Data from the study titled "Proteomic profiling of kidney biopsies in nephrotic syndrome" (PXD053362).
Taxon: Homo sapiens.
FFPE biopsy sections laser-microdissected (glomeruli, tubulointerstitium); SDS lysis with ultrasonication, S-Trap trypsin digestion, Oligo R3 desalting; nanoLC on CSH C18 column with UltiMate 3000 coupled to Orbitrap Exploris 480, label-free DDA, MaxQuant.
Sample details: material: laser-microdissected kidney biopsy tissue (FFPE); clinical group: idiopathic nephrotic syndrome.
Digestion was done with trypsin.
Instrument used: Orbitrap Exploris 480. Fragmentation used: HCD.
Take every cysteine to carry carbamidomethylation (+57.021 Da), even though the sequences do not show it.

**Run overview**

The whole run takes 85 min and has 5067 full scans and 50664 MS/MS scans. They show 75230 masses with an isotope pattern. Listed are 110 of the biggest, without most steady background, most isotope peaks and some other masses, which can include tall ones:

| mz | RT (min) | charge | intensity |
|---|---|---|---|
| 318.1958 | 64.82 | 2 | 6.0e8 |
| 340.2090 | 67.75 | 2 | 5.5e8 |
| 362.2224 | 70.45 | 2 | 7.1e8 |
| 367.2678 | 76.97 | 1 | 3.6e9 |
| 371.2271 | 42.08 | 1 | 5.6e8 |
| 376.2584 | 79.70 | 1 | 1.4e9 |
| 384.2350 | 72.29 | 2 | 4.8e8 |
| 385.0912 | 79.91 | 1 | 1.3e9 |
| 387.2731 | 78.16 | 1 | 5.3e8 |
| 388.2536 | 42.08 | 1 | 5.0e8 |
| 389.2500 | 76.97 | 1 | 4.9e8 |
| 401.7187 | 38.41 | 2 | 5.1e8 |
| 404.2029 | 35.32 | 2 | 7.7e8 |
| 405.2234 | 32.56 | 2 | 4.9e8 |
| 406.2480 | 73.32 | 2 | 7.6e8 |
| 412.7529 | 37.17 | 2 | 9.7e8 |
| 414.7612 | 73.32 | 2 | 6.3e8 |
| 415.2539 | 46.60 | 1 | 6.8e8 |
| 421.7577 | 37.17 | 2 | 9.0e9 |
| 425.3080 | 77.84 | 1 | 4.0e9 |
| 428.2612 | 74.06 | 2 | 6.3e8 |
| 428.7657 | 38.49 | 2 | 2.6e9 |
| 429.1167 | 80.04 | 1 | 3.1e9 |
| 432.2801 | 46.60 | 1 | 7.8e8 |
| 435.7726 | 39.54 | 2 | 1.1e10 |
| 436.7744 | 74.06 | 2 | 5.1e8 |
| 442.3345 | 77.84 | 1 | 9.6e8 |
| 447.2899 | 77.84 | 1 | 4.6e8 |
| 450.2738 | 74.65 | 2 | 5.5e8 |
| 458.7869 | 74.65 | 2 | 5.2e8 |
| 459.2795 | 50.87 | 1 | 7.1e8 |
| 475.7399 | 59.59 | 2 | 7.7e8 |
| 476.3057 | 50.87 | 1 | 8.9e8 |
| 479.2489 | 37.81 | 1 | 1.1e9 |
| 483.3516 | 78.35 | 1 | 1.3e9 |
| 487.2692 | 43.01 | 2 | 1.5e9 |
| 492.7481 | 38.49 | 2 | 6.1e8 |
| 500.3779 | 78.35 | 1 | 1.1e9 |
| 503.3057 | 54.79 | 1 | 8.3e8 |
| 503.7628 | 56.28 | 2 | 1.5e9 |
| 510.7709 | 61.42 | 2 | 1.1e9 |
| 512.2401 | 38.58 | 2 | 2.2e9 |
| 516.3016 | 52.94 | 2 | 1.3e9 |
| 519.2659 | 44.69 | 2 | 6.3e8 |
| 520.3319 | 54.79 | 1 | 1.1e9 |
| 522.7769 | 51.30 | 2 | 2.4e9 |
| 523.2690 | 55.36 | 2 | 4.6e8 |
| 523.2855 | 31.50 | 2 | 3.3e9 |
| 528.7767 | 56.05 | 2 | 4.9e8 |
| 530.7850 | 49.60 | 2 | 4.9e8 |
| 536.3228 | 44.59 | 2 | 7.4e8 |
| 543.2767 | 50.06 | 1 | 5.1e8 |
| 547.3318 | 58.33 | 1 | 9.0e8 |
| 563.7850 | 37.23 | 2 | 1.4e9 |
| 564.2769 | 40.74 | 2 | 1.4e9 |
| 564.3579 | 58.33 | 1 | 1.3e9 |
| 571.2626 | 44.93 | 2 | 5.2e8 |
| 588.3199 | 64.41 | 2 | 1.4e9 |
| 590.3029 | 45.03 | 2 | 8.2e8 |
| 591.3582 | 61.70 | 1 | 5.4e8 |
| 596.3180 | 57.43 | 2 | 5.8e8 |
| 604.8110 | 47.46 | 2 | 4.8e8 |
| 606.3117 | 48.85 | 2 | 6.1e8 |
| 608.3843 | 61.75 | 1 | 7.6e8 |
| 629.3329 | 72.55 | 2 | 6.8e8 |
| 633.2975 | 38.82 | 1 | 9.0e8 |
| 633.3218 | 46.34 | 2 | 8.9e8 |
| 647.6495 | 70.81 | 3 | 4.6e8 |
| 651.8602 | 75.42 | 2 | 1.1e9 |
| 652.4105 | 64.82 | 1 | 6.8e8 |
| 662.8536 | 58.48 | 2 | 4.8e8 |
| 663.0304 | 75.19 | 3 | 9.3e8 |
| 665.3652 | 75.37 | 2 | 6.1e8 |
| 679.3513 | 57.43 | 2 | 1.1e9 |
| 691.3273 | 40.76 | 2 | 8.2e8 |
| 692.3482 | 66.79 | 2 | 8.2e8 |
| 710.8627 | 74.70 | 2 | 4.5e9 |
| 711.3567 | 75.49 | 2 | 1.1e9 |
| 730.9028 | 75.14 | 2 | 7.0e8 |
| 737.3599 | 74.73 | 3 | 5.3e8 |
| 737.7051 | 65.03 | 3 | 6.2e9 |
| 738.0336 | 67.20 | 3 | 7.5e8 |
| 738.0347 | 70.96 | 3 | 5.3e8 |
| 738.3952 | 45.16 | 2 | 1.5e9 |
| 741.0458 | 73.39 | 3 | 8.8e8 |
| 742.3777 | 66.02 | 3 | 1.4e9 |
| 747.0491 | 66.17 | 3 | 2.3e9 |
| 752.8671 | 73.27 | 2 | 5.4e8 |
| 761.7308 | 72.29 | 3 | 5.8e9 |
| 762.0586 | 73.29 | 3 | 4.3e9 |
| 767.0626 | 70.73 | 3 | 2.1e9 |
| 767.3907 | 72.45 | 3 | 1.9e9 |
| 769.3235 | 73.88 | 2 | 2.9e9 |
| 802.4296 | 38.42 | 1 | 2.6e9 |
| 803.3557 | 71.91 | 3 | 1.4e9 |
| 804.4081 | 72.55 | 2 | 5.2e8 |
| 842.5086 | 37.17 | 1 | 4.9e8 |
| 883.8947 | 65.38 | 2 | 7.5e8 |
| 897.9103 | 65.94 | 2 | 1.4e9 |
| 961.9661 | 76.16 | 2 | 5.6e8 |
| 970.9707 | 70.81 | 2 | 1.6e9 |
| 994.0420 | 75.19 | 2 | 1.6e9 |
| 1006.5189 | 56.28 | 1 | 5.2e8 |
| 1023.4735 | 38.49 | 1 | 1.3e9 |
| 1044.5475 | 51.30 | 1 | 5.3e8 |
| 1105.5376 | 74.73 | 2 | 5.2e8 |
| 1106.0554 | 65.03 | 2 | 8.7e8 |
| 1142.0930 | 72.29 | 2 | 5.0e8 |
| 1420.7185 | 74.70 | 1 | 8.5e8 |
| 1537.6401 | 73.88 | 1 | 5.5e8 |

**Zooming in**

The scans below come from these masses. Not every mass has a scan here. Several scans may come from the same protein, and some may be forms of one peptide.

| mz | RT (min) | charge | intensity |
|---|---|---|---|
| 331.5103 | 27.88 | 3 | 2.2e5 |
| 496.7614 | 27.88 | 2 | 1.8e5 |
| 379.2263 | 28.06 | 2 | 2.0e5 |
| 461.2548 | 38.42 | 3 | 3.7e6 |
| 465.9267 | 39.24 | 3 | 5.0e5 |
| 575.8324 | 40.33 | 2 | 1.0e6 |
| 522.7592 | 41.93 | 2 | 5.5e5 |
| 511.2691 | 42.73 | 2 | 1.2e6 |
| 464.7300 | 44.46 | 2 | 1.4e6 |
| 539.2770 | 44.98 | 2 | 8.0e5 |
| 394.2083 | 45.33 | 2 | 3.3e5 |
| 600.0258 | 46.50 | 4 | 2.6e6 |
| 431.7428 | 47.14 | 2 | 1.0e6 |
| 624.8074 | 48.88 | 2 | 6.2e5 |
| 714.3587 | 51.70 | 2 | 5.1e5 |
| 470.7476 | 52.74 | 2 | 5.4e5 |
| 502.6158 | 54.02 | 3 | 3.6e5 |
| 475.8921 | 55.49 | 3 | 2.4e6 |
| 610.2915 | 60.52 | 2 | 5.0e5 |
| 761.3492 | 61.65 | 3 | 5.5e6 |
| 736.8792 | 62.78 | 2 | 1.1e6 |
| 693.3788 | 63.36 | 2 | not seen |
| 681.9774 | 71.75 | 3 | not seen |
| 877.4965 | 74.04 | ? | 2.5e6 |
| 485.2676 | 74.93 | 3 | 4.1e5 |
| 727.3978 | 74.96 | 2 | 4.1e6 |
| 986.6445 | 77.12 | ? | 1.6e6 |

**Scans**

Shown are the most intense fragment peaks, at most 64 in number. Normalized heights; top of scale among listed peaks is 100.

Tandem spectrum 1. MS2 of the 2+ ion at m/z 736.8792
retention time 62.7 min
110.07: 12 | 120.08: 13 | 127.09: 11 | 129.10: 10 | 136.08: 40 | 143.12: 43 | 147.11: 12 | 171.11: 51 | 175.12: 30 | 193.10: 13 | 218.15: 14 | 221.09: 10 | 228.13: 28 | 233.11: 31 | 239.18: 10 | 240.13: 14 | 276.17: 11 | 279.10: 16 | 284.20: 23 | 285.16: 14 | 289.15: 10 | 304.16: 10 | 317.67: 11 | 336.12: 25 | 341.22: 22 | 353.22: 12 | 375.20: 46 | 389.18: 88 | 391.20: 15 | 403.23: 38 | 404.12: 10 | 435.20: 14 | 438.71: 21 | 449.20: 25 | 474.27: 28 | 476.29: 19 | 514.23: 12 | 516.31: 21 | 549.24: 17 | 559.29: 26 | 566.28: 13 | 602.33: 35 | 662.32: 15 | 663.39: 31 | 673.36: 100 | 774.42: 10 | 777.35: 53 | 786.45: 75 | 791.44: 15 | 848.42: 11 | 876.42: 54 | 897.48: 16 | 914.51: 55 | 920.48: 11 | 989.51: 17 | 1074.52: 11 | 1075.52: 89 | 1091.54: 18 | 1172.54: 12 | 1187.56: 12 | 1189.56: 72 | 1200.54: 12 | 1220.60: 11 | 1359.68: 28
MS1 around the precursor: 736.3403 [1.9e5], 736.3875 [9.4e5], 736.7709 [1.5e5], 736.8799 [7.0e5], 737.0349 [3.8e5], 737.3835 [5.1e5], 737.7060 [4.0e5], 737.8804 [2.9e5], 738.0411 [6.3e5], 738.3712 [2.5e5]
Sequence: IGLN(+0.98)CQLAQVAER - 0.85 or IGLNCQ(+0.98)LAQVAER - 0.10
From: Beta-galactosidase (lacZ, P00722, Escherichia coli)
Fragment ions, taking the likeliest candidate: 673.36 y6, 786.45 y7, 1189.56 y10, 914.51 y8, 171.11 b2, 375.20 y3, 143.12 a2, 602.33 y5, 175.12 y1, 1359.68 y12, 474.27 y4, 284.20 b3, 897.48 y8-NH3, 1172.54 y10-NH3, 404.12 internal N(+0.98)CQ, 304.16 y2

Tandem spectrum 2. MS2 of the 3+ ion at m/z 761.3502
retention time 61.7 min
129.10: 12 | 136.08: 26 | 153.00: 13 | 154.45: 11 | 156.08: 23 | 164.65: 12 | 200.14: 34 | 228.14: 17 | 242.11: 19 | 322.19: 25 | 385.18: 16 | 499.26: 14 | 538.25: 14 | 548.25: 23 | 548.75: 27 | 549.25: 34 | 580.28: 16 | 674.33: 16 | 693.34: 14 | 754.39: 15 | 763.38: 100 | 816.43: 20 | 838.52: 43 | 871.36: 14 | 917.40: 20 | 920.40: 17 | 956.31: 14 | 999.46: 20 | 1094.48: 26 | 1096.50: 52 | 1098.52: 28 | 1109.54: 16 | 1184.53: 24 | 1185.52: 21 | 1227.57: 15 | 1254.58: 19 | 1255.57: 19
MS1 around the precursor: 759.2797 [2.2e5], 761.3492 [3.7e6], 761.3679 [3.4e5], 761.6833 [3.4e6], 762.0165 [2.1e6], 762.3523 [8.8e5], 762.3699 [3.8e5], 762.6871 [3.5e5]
Sequence: no peptide assigned

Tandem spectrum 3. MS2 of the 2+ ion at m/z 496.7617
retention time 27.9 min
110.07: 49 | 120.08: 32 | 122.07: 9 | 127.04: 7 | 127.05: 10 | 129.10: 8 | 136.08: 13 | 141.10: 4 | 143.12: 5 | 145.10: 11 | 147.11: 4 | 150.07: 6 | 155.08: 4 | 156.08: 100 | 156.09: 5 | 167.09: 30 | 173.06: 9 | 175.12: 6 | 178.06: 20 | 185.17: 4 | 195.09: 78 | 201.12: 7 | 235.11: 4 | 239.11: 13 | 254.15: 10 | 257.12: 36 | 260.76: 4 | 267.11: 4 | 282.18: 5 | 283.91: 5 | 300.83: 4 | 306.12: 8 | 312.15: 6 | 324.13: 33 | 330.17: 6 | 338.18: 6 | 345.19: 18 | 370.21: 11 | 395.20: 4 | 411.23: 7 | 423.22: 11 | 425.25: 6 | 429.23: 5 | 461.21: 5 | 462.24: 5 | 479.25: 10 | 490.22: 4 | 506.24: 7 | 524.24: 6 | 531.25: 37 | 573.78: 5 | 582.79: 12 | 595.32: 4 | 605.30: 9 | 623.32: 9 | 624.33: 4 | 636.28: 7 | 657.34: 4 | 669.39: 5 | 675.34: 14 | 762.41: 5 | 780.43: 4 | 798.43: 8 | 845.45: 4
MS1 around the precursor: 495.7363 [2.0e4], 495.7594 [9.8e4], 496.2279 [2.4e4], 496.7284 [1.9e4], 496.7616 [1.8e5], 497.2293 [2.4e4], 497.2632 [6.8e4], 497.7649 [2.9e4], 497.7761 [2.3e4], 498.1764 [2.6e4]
Sequence: GHEVTVLTH - 0.99
From: UDP-glucuronosyltransferase 2A3 (UGT2A3, Q6UWM9)
Fragment ions: 156.08 y1, 195.09 b2, 110.07 immonium H, 257.12 y2, 324.13 b3, 167.09 a2, 239.11 y2-H2O, 370.21 y3, 623.32 b6, 605.30 b6-H2O, 798.43 y7, 306.12 b3-H2O, 201.12 internal VT, 506.24 b5-H2O, 312.15 internal EVT-H2O, 330.17 internal EVT, 429.23 internal EVTV, 669.39 y6, 595.32 a6, 267.11 internal HE, 780.43 y7-H2O

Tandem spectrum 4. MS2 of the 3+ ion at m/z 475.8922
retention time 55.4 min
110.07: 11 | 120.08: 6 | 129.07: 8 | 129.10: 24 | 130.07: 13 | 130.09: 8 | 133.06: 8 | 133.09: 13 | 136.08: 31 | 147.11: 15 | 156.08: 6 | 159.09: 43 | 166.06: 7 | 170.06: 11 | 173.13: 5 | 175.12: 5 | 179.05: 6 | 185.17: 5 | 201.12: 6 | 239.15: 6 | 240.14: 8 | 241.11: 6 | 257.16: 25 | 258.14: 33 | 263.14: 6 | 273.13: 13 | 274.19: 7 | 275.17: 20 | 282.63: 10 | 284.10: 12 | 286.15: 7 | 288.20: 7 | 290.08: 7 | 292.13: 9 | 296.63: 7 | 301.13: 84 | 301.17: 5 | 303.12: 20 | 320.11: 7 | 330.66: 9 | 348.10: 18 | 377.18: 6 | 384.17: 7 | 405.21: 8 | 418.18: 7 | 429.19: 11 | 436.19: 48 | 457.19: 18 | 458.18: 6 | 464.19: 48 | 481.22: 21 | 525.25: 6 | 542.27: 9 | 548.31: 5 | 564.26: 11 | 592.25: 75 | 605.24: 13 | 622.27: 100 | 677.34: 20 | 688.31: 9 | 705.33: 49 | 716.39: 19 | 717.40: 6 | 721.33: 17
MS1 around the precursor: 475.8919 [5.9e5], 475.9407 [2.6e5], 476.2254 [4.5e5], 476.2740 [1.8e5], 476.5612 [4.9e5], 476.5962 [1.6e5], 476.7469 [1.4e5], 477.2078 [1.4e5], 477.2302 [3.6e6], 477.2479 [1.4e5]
Sequence: YHYQLVWCQ(+0.98)K - 0.90
From: Beta-galactosidase (lacZ, P00722, Escherichia coli)
Fragment ions: 622.27 y4, 301.13 b2, 592.25 b4, 705.33 b5, 436.19 y3, 464.19 b3, 159.09 immonium W, 258.14 y2-H2O, 136.08 immonium Y, 129.10 y1-H2O, 677.34 a5, 303.12 y4-NH3 2+, 721.33 y5, 147.11 y1, 273.13 a2, 130.07 y2-NH3 2+, 605.24 y4-NH3, 564.26 a4, 110.07 immonium H, 429.19 internal HYQ, 688.31 b5-NH3, 542.27 internal HYQL, 292.13 internal YQ, 130.09 y1-NH3, 405.21 internal YQL, 286.15 internal VW, 290.08 internal CQ(+0.98), 296.63 b4 2+, 418.18 y3-H2O

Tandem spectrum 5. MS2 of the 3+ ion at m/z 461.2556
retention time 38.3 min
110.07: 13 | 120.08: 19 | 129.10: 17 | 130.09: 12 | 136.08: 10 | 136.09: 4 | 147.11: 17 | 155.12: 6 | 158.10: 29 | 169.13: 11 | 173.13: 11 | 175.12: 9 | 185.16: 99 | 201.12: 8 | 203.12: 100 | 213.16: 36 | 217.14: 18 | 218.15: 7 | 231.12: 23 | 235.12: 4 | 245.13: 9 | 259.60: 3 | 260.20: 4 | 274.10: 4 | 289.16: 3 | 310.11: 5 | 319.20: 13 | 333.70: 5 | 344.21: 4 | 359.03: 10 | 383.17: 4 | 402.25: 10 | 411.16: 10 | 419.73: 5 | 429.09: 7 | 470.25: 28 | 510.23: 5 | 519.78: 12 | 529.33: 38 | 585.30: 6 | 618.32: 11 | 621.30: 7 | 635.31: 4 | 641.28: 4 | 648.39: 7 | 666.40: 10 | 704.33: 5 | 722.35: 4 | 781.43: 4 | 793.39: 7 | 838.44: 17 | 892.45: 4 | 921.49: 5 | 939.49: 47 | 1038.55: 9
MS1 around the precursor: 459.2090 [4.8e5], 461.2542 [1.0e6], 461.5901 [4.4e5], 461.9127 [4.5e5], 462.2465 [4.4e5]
Sequence: VIMVTGDHPITAK - 0.99
From: Sodium/potassium-transporting ATPase subunit alpha-1 (ATP1A1, P05023) (or a close relative)
Fragment ions: 203.12 internal MV-CO, 185.16 a2, 939.49 y9, 529.33 y5, 213.16 b2, 470.25 y9 2+, 231.12 internal MV, 217.14 internal IM-CO, 838.44 y8, 129.10 y1-H2O, 147.11 y1, 110.07 immonium H, 319.20 y3, 130.09 y1-NH3, 519.78 y10 2+, 618.32 b12 2+, 666.40 y6, 411.16 internal TGDH, 245.13 internal IM, 1038.55 y10, 201.12 y2-NH3, 218.15 y2, 648.39 y6-H2O, 585.30 y11 2+, 419.73 y8 2+, 310.11 internal GDH, 333.70 y6 2+, 921.49 y9-H2O, 274.10 internal TGD, 344.21 b3, 781.43 y7, 235.12 internal HP

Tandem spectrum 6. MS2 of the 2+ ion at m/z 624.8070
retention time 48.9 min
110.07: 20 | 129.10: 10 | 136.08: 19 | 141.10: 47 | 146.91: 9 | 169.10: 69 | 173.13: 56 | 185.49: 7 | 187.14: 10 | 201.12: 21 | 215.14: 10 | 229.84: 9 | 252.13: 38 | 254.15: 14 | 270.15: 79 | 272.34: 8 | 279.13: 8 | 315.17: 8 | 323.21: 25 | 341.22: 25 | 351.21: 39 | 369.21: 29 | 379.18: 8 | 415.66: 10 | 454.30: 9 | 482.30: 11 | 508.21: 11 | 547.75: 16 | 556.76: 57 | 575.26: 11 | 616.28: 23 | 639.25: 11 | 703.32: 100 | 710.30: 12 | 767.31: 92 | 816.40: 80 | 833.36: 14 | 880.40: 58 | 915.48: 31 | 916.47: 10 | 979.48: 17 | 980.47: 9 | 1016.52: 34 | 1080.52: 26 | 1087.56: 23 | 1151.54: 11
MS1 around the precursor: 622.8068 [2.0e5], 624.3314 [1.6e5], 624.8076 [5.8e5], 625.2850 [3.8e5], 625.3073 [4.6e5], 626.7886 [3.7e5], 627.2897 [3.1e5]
Sequence: PATVLGAMEM(+15.99)GR - 0.90 or PATVLGAM(+15.99)EMGR - 0.05
From: Aldo-keto reductase family 7 member A3 (AKR7A3, O95154) (or a close relative)
Fragment ions, taking the likeliest candidate: 703.32 y7-CH4SO, 767.31 y7, 816.40 y8-CH4SO, 270.15 b3, 169.10 b2, 880.40 y8, 173.13 internal TV-CO, 141.10 a2, 351.21 b4-H2O, 252.13 b3-H2O, 1016.52 y10-CH4SO, 369.21 b4, 1080.52 y10, 341.22 a4, 616.28 prec-NH3 2+, 1087.56 y11-CH4SO, 201.12 internal TV, 979.48 y9, 710.30 y6, 1151.54 y11, 482.30 b5, 508.21 y4, 575.26 y5-CH4SO, 639.25 y5, 454.30 a5, 379.18 y3

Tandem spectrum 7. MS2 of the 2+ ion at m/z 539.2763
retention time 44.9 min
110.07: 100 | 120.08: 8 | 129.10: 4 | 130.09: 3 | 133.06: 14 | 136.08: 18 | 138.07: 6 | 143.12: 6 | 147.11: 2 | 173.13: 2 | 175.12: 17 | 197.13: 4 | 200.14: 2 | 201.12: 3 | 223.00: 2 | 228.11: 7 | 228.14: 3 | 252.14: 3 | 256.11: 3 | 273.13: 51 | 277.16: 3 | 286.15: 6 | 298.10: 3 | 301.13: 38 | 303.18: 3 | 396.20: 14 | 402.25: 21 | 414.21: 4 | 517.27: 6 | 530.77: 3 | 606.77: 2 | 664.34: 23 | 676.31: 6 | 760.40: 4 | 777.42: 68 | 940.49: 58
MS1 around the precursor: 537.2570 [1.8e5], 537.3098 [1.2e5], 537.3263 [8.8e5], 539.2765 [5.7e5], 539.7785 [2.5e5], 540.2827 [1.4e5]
Sequence: HYLFDVQR - 0.99
From: ATP synthase peripheral stalk subunit b, mitochondrial (ATP5PB, P24539)
Fragment ions: 110.07 immonium H, 777.42 y6, 940.49 y7, 273.13 a2, 301.13 b2, 664.34 y5, 402.25 y3, 136.08 immonium Y, 175.12 y1, 396.20 b3-H2O, 120.08 immonium F, 676.31 b5, 517.27 y4, 286.15 y2-NH3, 414.21 b3, 760.40 y6-NH3, 277.16 internal YL, 303.18 y2, 530.77 prec-NH3 2+

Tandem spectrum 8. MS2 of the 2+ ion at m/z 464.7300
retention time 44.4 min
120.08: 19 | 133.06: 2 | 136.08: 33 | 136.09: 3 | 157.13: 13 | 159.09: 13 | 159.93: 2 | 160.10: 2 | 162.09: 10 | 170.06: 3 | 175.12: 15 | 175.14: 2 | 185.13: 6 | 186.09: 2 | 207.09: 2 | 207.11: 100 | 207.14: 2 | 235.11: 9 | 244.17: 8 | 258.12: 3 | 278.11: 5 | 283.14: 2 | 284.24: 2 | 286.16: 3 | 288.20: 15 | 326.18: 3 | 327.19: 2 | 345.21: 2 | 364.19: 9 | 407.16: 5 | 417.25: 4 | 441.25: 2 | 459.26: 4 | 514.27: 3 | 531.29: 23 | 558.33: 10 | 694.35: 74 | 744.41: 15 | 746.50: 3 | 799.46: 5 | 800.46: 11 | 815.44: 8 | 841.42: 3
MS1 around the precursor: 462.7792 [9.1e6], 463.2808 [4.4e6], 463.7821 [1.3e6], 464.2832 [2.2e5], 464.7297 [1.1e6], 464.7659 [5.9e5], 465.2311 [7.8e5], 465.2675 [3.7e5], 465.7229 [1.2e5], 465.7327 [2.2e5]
Sequence: SFYNELR - 0.99
From: Actin, aortic smooth muscle (ACTA2, P62736) (or a close relative)
Fragment ions: 207.11 a2, 694.35 y5, 136.08 immonium Y, 531.29 y4, 120.08 immonium F, 175.12 y1, 288.20 y2, 235.11 b2, 407.16 internal YNE, 278.11 internal YN, 417.25 y3, 841.42 y6, 514.27 y4-NH3

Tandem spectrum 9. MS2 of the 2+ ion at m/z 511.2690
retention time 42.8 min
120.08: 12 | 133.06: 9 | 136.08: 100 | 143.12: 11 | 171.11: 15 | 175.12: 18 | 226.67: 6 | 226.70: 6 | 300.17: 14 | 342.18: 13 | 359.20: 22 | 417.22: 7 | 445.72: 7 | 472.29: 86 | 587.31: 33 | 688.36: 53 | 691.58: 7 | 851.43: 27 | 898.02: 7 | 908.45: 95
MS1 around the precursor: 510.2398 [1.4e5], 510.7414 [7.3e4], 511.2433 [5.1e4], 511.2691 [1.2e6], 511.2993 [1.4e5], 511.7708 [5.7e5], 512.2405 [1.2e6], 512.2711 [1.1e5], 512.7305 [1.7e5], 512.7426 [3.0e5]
Sequence: IGYTDLPSR - 0.99
From: NAD(P) transhydrogenase, mitochondrial (NNT, Q13423)
Fragment ions: 136.08 immonium Y, 908.45 y8, 472.29 y4, 688.36 y6, 587.31 y5, 851.43 y7, 359.20 y3, 175.12 y1, 171.11 b2, 342.18 y3-NH3, 143.12 a2, 445.72 y8-H2O 2+, 417.22 b4-H2O

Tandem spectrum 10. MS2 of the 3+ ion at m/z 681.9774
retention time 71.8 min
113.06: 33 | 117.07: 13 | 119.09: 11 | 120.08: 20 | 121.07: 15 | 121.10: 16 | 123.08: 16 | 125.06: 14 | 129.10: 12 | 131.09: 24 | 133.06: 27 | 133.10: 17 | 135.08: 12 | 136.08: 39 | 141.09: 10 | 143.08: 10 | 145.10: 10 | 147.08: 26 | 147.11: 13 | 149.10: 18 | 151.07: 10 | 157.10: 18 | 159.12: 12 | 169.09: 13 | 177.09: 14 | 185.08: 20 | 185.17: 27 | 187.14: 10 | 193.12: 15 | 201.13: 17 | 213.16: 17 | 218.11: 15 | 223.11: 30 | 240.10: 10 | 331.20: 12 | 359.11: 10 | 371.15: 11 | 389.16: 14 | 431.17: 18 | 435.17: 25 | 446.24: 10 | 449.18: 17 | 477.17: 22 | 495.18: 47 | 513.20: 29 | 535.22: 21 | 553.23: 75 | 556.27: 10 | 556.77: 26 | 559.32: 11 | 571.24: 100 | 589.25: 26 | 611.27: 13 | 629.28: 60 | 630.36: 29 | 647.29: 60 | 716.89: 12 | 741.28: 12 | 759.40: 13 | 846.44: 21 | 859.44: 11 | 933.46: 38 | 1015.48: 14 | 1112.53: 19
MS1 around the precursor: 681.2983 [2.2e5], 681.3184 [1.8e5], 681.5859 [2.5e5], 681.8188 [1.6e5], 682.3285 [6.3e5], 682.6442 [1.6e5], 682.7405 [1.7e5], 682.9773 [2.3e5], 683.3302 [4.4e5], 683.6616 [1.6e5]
Sequence: M(+15.99)VSDEYEQLSSEALEAAR - 0.90
From: Large ribosomal subunit protein uL16 (RPL10, P27635) (or a close relative)
Fragment ions: 136.08 immonium Y, 933.46 y9, 630.36 y6, 846.44 y8, 759.40 y7, 741.28 b6, 559.32 y5, 446.24 y4

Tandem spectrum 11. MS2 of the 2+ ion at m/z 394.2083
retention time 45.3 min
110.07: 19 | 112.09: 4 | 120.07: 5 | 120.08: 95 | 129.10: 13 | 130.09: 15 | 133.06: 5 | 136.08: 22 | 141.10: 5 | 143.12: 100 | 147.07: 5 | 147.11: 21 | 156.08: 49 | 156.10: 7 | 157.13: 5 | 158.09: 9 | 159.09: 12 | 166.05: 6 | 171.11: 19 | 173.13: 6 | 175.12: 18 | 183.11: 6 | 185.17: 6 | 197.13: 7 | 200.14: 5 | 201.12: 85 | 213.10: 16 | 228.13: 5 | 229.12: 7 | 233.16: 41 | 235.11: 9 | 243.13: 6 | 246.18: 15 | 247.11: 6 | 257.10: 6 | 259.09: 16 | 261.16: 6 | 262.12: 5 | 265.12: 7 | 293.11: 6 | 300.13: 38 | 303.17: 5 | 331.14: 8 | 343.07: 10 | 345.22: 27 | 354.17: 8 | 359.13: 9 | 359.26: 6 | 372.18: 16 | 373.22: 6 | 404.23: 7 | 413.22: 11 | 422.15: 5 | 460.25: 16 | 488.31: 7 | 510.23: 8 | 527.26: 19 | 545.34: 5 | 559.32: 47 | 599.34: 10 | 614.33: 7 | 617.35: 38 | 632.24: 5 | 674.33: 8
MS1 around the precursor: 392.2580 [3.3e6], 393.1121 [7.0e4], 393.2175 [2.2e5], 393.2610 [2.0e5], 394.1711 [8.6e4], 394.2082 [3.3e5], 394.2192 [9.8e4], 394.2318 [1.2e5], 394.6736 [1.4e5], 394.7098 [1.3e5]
Sequence: LFNISGH - 0.99
From: NADH dehydrogenase [ubiquinone] flavoprotein 1, mitochondrial (NDUFV1, P49821)
Fragment ions: 120.08 immonium F, 156.08 y1, 233.16 a2, 300.13 y3, 527.26 y5, 110.07 immonium H, 213.10 y2, 413.22 y4, 510.23 y5-NH3, 674.33 y6, 614.33 b6-H2O, 261.16 b2

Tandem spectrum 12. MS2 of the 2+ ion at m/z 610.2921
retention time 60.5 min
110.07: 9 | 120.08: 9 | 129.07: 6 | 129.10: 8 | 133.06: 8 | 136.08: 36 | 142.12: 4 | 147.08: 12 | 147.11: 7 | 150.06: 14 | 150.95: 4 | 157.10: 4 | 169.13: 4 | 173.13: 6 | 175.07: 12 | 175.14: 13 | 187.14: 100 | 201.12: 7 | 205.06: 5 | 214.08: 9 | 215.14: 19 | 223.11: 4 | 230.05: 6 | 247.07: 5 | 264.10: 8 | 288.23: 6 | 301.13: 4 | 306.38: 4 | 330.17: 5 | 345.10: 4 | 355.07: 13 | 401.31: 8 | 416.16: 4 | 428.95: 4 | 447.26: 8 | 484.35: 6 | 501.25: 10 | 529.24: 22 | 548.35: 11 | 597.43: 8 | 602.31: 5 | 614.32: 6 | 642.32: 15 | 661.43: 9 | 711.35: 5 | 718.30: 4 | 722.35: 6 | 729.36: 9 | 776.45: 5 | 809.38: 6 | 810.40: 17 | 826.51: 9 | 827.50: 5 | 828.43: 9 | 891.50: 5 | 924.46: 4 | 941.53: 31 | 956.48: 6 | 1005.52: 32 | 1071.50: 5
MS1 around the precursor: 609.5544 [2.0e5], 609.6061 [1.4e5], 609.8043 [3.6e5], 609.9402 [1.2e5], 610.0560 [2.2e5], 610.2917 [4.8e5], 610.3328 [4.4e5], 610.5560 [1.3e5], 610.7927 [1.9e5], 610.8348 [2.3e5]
Sequence: LDYHISVQNM - 0.99
From: ATP synthase peripheral stalk subunit b, mitochondrial (ATP5PB, P24539)
Fragment ions: 136.08 immonium Y, 529.24 b4, 642.32 b5, 150.06 y1, 501.25 a4, 110.07 immonium H, 729.36 b6, 828.43 b7, 264.10 y2, 201.12 a2, 956.48 b8, 247.07 y2-NH3, 711.35 b6-H2O, 416.16 internal DYH

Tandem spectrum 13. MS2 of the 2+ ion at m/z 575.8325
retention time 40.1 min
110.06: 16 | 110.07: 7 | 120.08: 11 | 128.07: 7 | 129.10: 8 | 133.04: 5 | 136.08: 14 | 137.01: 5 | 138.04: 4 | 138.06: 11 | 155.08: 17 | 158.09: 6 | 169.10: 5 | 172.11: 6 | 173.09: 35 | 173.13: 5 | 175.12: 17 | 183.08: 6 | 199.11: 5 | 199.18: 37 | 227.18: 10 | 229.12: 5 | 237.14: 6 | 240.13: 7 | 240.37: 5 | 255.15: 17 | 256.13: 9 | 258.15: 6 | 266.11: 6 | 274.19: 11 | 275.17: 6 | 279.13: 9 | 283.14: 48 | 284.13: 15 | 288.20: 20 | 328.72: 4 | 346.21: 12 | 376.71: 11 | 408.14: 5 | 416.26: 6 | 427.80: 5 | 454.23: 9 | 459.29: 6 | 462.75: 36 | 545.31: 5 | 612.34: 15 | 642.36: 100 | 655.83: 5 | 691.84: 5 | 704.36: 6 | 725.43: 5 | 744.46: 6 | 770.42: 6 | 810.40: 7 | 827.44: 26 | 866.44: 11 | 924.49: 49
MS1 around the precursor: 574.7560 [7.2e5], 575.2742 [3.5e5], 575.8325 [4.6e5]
Sequence: LLPGQPEAVAR - 0.99
From: Glutathione synthetase (GSS, P48637)
Fragment ions: 642.36 y6, 924.49 y9, 283.14 internal PGQ, 199.18 a2, 462.75 y9 2+, 827.44 y8, 175.12 y1, 155.08 internal PG, 376.71 y7-H2O 2+, 227.18 b2, 454.23 y9-NH3 2+, 770.42 y7, 416.26 y4, 158.09 y1-NH3, 545.31 y5

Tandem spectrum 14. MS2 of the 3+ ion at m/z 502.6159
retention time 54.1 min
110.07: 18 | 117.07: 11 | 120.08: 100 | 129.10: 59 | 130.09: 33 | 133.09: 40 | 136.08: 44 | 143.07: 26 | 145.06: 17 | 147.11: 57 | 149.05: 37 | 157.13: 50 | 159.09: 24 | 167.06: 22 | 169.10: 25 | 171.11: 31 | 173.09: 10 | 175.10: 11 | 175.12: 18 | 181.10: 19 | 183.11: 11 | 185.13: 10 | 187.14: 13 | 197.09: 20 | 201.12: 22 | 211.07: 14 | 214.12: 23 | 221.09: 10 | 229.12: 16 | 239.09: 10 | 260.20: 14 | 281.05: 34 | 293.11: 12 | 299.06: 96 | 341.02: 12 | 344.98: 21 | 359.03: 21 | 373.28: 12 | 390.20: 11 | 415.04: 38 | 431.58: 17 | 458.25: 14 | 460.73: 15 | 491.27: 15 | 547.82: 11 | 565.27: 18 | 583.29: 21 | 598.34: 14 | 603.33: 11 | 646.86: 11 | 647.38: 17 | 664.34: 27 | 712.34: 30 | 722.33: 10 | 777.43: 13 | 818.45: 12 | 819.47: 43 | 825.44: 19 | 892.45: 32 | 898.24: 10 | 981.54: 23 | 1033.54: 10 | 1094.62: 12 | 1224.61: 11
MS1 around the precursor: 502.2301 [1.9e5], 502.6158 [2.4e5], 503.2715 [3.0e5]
Sequence: VNPTLGVHEADLLK - 0.99
From: NAD(P) transhydrogenase, mitochondrial (NNT, Q13423)
Fragment ions: 129.10 y1-H2O, 147.11 y1, 130.09 y1-NH3, 214.12 b2, 981.54 y9, 197.09 b2-NH3, 825.44 y7, 110.07 immonium H, 431.58 y12 3+, 491.27 y9 2+, 260.20 y2, 598.34 y11 2+, 187.14 y3 2+, 373.28 y3, 818.45 b8, 1094.62 y10, 646.86 y12 2+, 547.82 y10 2+

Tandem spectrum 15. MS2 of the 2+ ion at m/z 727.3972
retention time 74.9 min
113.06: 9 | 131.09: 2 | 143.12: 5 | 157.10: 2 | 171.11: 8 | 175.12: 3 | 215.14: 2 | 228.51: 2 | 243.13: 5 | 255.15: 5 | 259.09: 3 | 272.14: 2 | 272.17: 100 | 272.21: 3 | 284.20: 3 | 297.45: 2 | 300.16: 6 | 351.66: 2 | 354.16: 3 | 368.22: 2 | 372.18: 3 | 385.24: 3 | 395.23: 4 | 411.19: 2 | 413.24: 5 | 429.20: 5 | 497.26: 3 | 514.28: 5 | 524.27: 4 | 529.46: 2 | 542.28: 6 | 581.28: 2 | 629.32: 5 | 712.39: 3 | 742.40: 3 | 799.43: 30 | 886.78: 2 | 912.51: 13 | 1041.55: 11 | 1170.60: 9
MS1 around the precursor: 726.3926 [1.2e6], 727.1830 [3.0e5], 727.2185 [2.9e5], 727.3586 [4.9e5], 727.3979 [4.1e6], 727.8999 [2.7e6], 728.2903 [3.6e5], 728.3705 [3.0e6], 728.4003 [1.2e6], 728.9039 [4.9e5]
Sequence: LGLEELGIELDPR - 0.99
From: Dihydrolipoyl dehydrogenase, mitochondrial (DLD, P09622)
Fragment ions: 272.17 y2, 799.43 y7, 912.51 y8, 1041.55 y9, 1170.60 y10, 171.11 b2, 300.16 internal GLE, 542.28 b5, 514.28 a5, 243.13 internal LE, 413.24 b4, 429.20 internal GLEE, 629.32 y5, 143.12 a2, 255.15 y2-NH3, 395.23 b4-H2O, 524.27 b5-H2O, 284.20 b3, 372.18 internal LEE, 742.40 y6, 712.39 b7, 259.09 internal EE, 385.24 a4, 175.12 y1, 215.14 internal LE-CO

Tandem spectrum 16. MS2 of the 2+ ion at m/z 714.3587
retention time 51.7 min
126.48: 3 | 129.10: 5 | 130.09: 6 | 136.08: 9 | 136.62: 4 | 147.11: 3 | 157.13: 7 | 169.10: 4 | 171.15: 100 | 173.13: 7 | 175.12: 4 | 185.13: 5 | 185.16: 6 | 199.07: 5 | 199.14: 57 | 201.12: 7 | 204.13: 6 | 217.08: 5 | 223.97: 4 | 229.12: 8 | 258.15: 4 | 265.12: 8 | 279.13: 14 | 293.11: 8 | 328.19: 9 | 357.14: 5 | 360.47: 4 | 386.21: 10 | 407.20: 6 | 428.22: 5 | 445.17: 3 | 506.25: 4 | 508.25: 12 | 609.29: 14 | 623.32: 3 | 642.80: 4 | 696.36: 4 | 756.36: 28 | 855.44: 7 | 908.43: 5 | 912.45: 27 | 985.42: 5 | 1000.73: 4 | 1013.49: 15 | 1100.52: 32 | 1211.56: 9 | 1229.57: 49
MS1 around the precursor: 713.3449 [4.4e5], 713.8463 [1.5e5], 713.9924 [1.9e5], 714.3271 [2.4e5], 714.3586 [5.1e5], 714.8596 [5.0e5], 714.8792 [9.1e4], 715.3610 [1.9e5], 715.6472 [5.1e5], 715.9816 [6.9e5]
Sequence: VVESTGVFTTMEK - 0.99
From: Glyceraldehyde-3-phosphate dehydrogenase (GAPDH, P04406)
Fragment ions: 171.15 a2, 199.14 b2, 1229.57 y11, 1100.52 y10, 756.36 y6, 912.45 y8, 1013.49 y9, 609.29 y5, 508.25 y4, 1211.56 y11-H2O, 328.19 b3, 229.12 internal VE, 855.44 y7, 201.12 internal VE-CO, 407.20 y3, 130.09 y1-NH3, 129.10 y1-H2O, 217.08 internal ES, 199.07 internal ES-H2O, 428.22 y7 2+, 258.15 y2-H2O, 147.11 y1

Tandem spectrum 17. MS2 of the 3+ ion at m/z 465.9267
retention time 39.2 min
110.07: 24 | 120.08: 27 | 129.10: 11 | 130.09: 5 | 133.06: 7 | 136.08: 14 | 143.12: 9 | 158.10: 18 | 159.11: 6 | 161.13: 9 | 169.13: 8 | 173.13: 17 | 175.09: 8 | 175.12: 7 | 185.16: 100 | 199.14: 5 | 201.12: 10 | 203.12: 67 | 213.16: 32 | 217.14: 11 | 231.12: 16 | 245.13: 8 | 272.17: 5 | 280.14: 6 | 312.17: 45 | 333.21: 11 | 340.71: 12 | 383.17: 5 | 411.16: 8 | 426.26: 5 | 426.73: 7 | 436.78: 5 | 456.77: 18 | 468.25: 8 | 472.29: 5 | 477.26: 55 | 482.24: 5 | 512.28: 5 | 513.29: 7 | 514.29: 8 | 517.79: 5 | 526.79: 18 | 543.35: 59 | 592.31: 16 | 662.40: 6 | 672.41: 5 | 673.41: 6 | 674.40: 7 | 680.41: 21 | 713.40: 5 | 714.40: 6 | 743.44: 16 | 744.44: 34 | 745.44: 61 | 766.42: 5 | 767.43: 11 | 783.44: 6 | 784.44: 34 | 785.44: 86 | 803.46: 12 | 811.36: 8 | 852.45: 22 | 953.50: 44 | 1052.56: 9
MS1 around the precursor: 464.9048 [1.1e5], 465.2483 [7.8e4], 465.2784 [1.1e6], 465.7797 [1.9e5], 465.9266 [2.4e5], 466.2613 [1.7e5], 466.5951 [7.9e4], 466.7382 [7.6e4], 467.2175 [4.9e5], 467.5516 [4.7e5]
Sequence: unidentified

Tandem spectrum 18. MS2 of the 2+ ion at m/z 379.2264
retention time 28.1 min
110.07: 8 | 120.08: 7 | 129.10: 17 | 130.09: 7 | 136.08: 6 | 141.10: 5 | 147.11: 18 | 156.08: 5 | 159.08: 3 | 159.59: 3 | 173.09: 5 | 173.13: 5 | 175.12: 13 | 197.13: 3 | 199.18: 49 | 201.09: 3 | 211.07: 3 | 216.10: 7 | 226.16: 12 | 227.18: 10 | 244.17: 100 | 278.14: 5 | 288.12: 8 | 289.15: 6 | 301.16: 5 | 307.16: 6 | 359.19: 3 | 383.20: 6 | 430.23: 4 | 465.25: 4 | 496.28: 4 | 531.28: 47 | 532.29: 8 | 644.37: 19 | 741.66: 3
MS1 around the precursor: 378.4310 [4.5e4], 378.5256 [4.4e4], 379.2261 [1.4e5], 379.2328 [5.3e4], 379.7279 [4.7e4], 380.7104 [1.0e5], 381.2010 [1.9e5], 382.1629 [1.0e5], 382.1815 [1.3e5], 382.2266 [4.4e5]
Sequence: LLTADPK - 0.98
From: Succinate--CoA ligase [GDP-forming] subunit beta, mitochondrial (SUCLG2, Q96I99) (or a close relative)
Fragment ions: 244.17 y2, 199.18 a2, 531.28 y5, 644.37 y6, 147.11 y1, 129.10 y1-H2O, 226.16 y2-H2O, 227.18 b2, 288.12 internal TAD, 130.09 y1-NH3, 173.09 internal TA, 430.23 y4, 496.28 b5-H2O, 359.19 y3

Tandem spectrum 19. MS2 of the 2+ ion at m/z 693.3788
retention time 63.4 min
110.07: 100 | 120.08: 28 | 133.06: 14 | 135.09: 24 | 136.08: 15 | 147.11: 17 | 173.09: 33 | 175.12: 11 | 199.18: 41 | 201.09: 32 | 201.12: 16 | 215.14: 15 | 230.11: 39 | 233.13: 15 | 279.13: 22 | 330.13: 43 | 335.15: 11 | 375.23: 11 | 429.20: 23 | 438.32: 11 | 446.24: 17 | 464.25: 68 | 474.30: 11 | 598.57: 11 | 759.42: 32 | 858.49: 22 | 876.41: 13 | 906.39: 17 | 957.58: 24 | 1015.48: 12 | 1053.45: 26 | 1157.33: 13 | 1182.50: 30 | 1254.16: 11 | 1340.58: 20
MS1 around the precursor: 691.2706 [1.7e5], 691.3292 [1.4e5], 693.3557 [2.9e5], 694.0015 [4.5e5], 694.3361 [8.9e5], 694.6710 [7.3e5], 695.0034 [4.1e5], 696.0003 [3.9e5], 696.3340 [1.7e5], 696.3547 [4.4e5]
Sequence: AEEVVVGDLVEVK - 0.99
From: Sodium/potassium-transporting ATPase subunit alpha-1 (ATP1A1, P05023) (or a close relative)
Fragment ions: 330.13 b3, 173.09 a2, 201.09 b2, 759.42 y7, 957.58 y9, 429.20 b4, 858.49 y8, 147.11 y1, 474.30 y4, 375.23 y3

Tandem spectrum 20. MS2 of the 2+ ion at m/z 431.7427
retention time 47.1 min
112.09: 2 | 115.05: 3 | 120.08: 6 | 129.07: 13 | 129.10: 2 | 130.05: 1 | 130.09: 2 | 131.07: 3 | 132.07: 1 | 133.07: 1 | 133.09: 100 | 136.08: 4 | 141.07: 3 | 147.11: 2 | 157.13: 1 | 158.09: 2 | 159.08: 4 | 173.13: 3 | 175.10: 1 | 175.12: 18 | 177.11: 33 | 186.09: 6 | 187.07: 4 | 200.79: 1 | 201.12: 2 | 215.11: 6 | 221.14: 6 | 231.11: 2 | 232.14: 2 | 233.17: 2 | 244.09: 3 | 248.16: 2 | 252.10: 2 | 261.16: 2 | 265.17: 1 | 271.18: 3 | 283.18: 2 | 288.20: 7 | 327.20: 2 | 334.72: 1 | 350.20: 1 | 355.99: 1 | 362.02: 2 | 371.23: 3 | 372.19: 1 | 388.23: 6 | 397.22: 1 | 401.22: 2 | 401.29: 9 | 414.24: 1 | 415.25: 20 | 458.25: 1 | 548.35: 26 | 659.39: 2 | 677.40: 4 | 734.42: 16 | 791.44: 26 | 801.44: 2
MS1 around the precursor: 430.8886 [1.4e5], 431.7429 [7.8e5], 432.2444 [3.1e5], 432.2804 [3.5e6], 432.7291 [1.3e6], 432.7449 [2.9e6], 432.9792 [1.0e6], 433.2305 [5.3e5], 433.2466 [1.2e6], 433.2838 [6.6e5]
Sequence: AGGEFLLR - 0.99
From: N-acylglucosamine 2-epimerase (RENBP, P51606)
Fragment ions: 791.44 y7, 548.35 y4, 175.12 y1, 734.42 y6, 129.07 b2, 401.29 y3, 288.20 y2, 120.08 immonium F, 186.09 b3, 677.40 y5, 244.09 internal GGE, 271.18 y2-NH3, 158.09 a3, 112.09 immonium R-NH3, 659.39 y5-H2O

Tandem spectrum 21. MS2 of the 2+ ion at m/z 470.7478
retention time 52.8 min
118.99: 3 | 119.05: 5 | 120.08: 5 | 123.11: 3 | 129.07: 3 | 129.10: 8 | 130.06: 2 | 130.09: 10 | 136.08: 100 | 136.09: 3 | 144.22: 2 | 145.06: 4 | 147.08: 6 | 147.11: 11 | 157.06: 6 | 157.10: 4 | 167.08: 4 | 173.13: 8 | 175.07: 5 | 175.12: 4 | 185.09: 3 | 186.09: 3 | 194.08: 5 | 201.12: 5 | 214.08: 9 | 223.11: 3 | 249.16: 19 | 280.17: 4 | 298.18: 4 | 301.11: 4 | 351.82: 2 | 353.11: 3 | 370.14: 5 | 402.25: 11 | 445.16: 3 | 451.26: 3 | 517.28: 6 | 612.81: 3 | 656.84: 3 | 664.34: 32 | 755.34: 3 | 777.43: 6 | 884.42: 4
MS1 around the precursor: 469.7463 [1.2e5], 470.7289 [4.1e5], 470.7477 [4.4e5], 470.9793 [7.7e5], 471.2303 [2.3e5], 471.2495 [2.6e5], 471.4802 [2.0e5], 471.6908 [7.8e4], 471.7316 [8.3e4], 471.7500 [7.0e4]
Relative to scan 7, this peptide measures about 137.06 Da lighter. Recurring here: scan 7's y1, y3, y4, y5 and y6.
Sequence: YLFDVQR - 0.98
From: ATP synthase peripheral stalk subunit b, mitochondrial (ATP5PB, P24539)
Fragment ions: 136.08 immonium Y, 664.34 y5, 249.16 a2, 402.25 y3, 517.28 y4, 777.43 y6, 120.08 immonium F, 175.12 y1

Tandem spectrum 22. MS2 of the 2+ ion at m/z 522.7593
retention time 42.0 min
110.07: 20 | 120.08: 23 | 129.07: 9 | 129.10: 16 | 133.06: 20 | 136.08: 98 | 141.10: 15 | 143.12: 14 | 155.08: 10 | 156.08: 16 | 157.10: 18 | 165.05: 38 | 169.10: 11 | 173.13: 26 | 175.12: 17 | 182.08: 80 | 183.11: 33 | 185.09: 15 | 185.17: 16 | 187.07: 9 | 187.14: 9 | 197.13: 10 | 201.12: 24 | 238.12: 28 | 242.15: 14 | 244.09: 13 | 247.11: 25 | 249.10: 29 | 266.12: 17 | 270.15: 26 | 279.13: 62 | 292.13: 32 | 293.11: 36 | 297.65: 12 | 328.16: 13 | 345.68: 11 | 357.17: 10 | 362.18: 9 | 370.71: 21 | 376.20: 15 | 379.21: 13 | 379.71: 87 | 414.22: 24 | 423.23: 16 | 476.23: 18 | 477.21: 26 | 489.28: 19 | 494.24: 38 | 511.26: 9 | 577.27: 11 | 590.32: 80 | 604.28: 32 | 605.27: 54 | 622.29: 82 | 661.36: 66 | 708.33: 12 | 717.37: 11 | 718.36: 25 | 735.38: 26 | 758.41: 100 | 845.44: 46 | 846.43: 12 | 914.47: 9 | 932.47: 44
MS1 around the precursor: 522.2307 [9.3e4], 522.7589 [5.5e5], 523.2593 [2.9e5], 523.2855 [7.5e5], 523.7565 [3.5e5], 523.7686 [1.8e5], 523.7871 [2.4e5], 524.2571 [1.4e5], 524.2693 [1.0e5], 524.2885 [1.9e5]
Sequence: QHLDQLQY - 0.99
From: Medium-chain acyl-CoA ligase ACSF2, mitochondrial (ACSF2, Q96CM8)
Fragment ions: 136.08 immonium Y, 622.29 b5, 182.08 y1, 605.27 b5-NH3, 845.44 b7-H2O, 494.24 b4, 293.11 y2-NH3, 604.28 b5-H2O, 292.13 y2-H2O, 249.10 b2-NH3, 735.38 b6, 477.21 b4-NH3, 718.36 b6-NH3, 110.07 immonium H, 476.23 b4-H2O, 266.12 b2, 423.23 y3, 379.21 b3, 717.37 b6-H2O, 357.17 internal LDQ, 362.18 b3-NH3

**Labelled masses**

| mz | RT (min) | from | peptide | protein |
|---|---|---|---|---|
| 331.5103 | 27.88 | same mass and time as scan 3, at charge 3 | GHEVTVLTH | UGT2A3 |
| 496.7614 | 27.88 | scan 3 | GHEVTVLTH | UGT2A3 |
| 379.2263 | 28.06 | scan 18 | LLTADPK | SUCLG2 (or a close relative) |
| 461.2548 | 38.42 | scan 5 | VIMVTGDHPITAK | ATP1A1 (or a close relative) |
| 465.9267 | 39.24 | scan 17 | not assigned | - |
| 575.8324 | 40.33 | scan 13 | LLPGQPEAVAR | GSS |
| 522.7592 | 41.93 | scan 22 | QHLDQLQY | ACSF2 |
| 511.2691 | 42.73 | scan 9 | IGYTDLPSR | NNT |
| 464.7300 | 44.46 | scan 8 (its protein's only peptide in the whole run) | SFYNELR | ACTA2 (or a close relative) (rests on one peptide) |
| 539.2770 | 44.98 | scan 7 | HYLFDVQR | ATP5PB |
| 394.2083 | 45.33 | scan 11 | LFNISGH | NDUFV1 |
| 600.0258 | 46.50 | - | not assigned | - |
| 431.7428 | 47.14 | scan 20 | AGGEFLLR | RENBP |
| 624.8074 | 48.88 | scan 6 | PATVLGAMEM(+15.99)GR (site uncertain) | AKR7A3 (or a close relative) |
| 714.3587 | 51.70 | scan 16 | VVESTGVFTTMEK | GAPDH |
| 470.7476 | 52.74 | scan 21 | YLFDVQR | ATP5PB |
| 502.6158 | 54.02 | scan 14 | VNPTLGVHEADLLK | NNT |
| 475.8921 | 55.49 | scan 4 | YHYQLVWCQ(+0.98)K | lacZ |
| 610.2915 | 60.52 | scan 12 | LDYHISVQNM | ATP5PB |
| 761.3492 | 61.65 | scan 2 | not assigned | - |
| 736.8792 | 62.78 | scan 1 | IGLN(+0.98)CQLAQVAER (site uncertain) | lacZ |
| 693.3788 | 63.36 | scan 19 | AEEVVVGDLVEVK | ATP1A1 (or a close relative) |
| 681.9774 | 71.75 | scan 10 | M(+15.99)VSDEYEQLSSEALEAAR | RPL10 (or a close relative) |
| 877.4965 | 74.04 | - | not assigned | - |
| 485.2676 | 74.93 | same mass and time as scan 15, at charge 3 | LGLEELGIELDPR | DLD |
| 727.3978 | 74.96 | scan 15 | LGLEELGIELDPR | DLD |
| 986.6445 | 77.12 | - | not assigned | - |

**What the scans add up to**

- Scans 1 and 4: 2 peptides of Beta-galactosidase (lacZ, P00722, Escherichia coli). These scans cover residues 883-895 and 1015-1024 of its 1024 residues.
- Scans 5 and 19: 2 peptides of Sodium/potassium-transporting ATPase subunit alpha-1 (ATP1A1, P05023). These scans cover residues 182-194 and 613-625 of its 1023 residues. Each could also come from a close relative.
- Scans 7, 12 and 21: 3 peptides of ATP synthase peripheral stalk subunit b, mitochondrial (ATP5PB, P24539). These scans cover residues 164-171 and 197-206 of its 256 residues.
- Scans 9 and 14: 2 peptides of NAD(P) transhydrogenase, mitochondrial (NNT, Q13423). These scans cover residues 133-146 and 371-379 of its 1086 residues.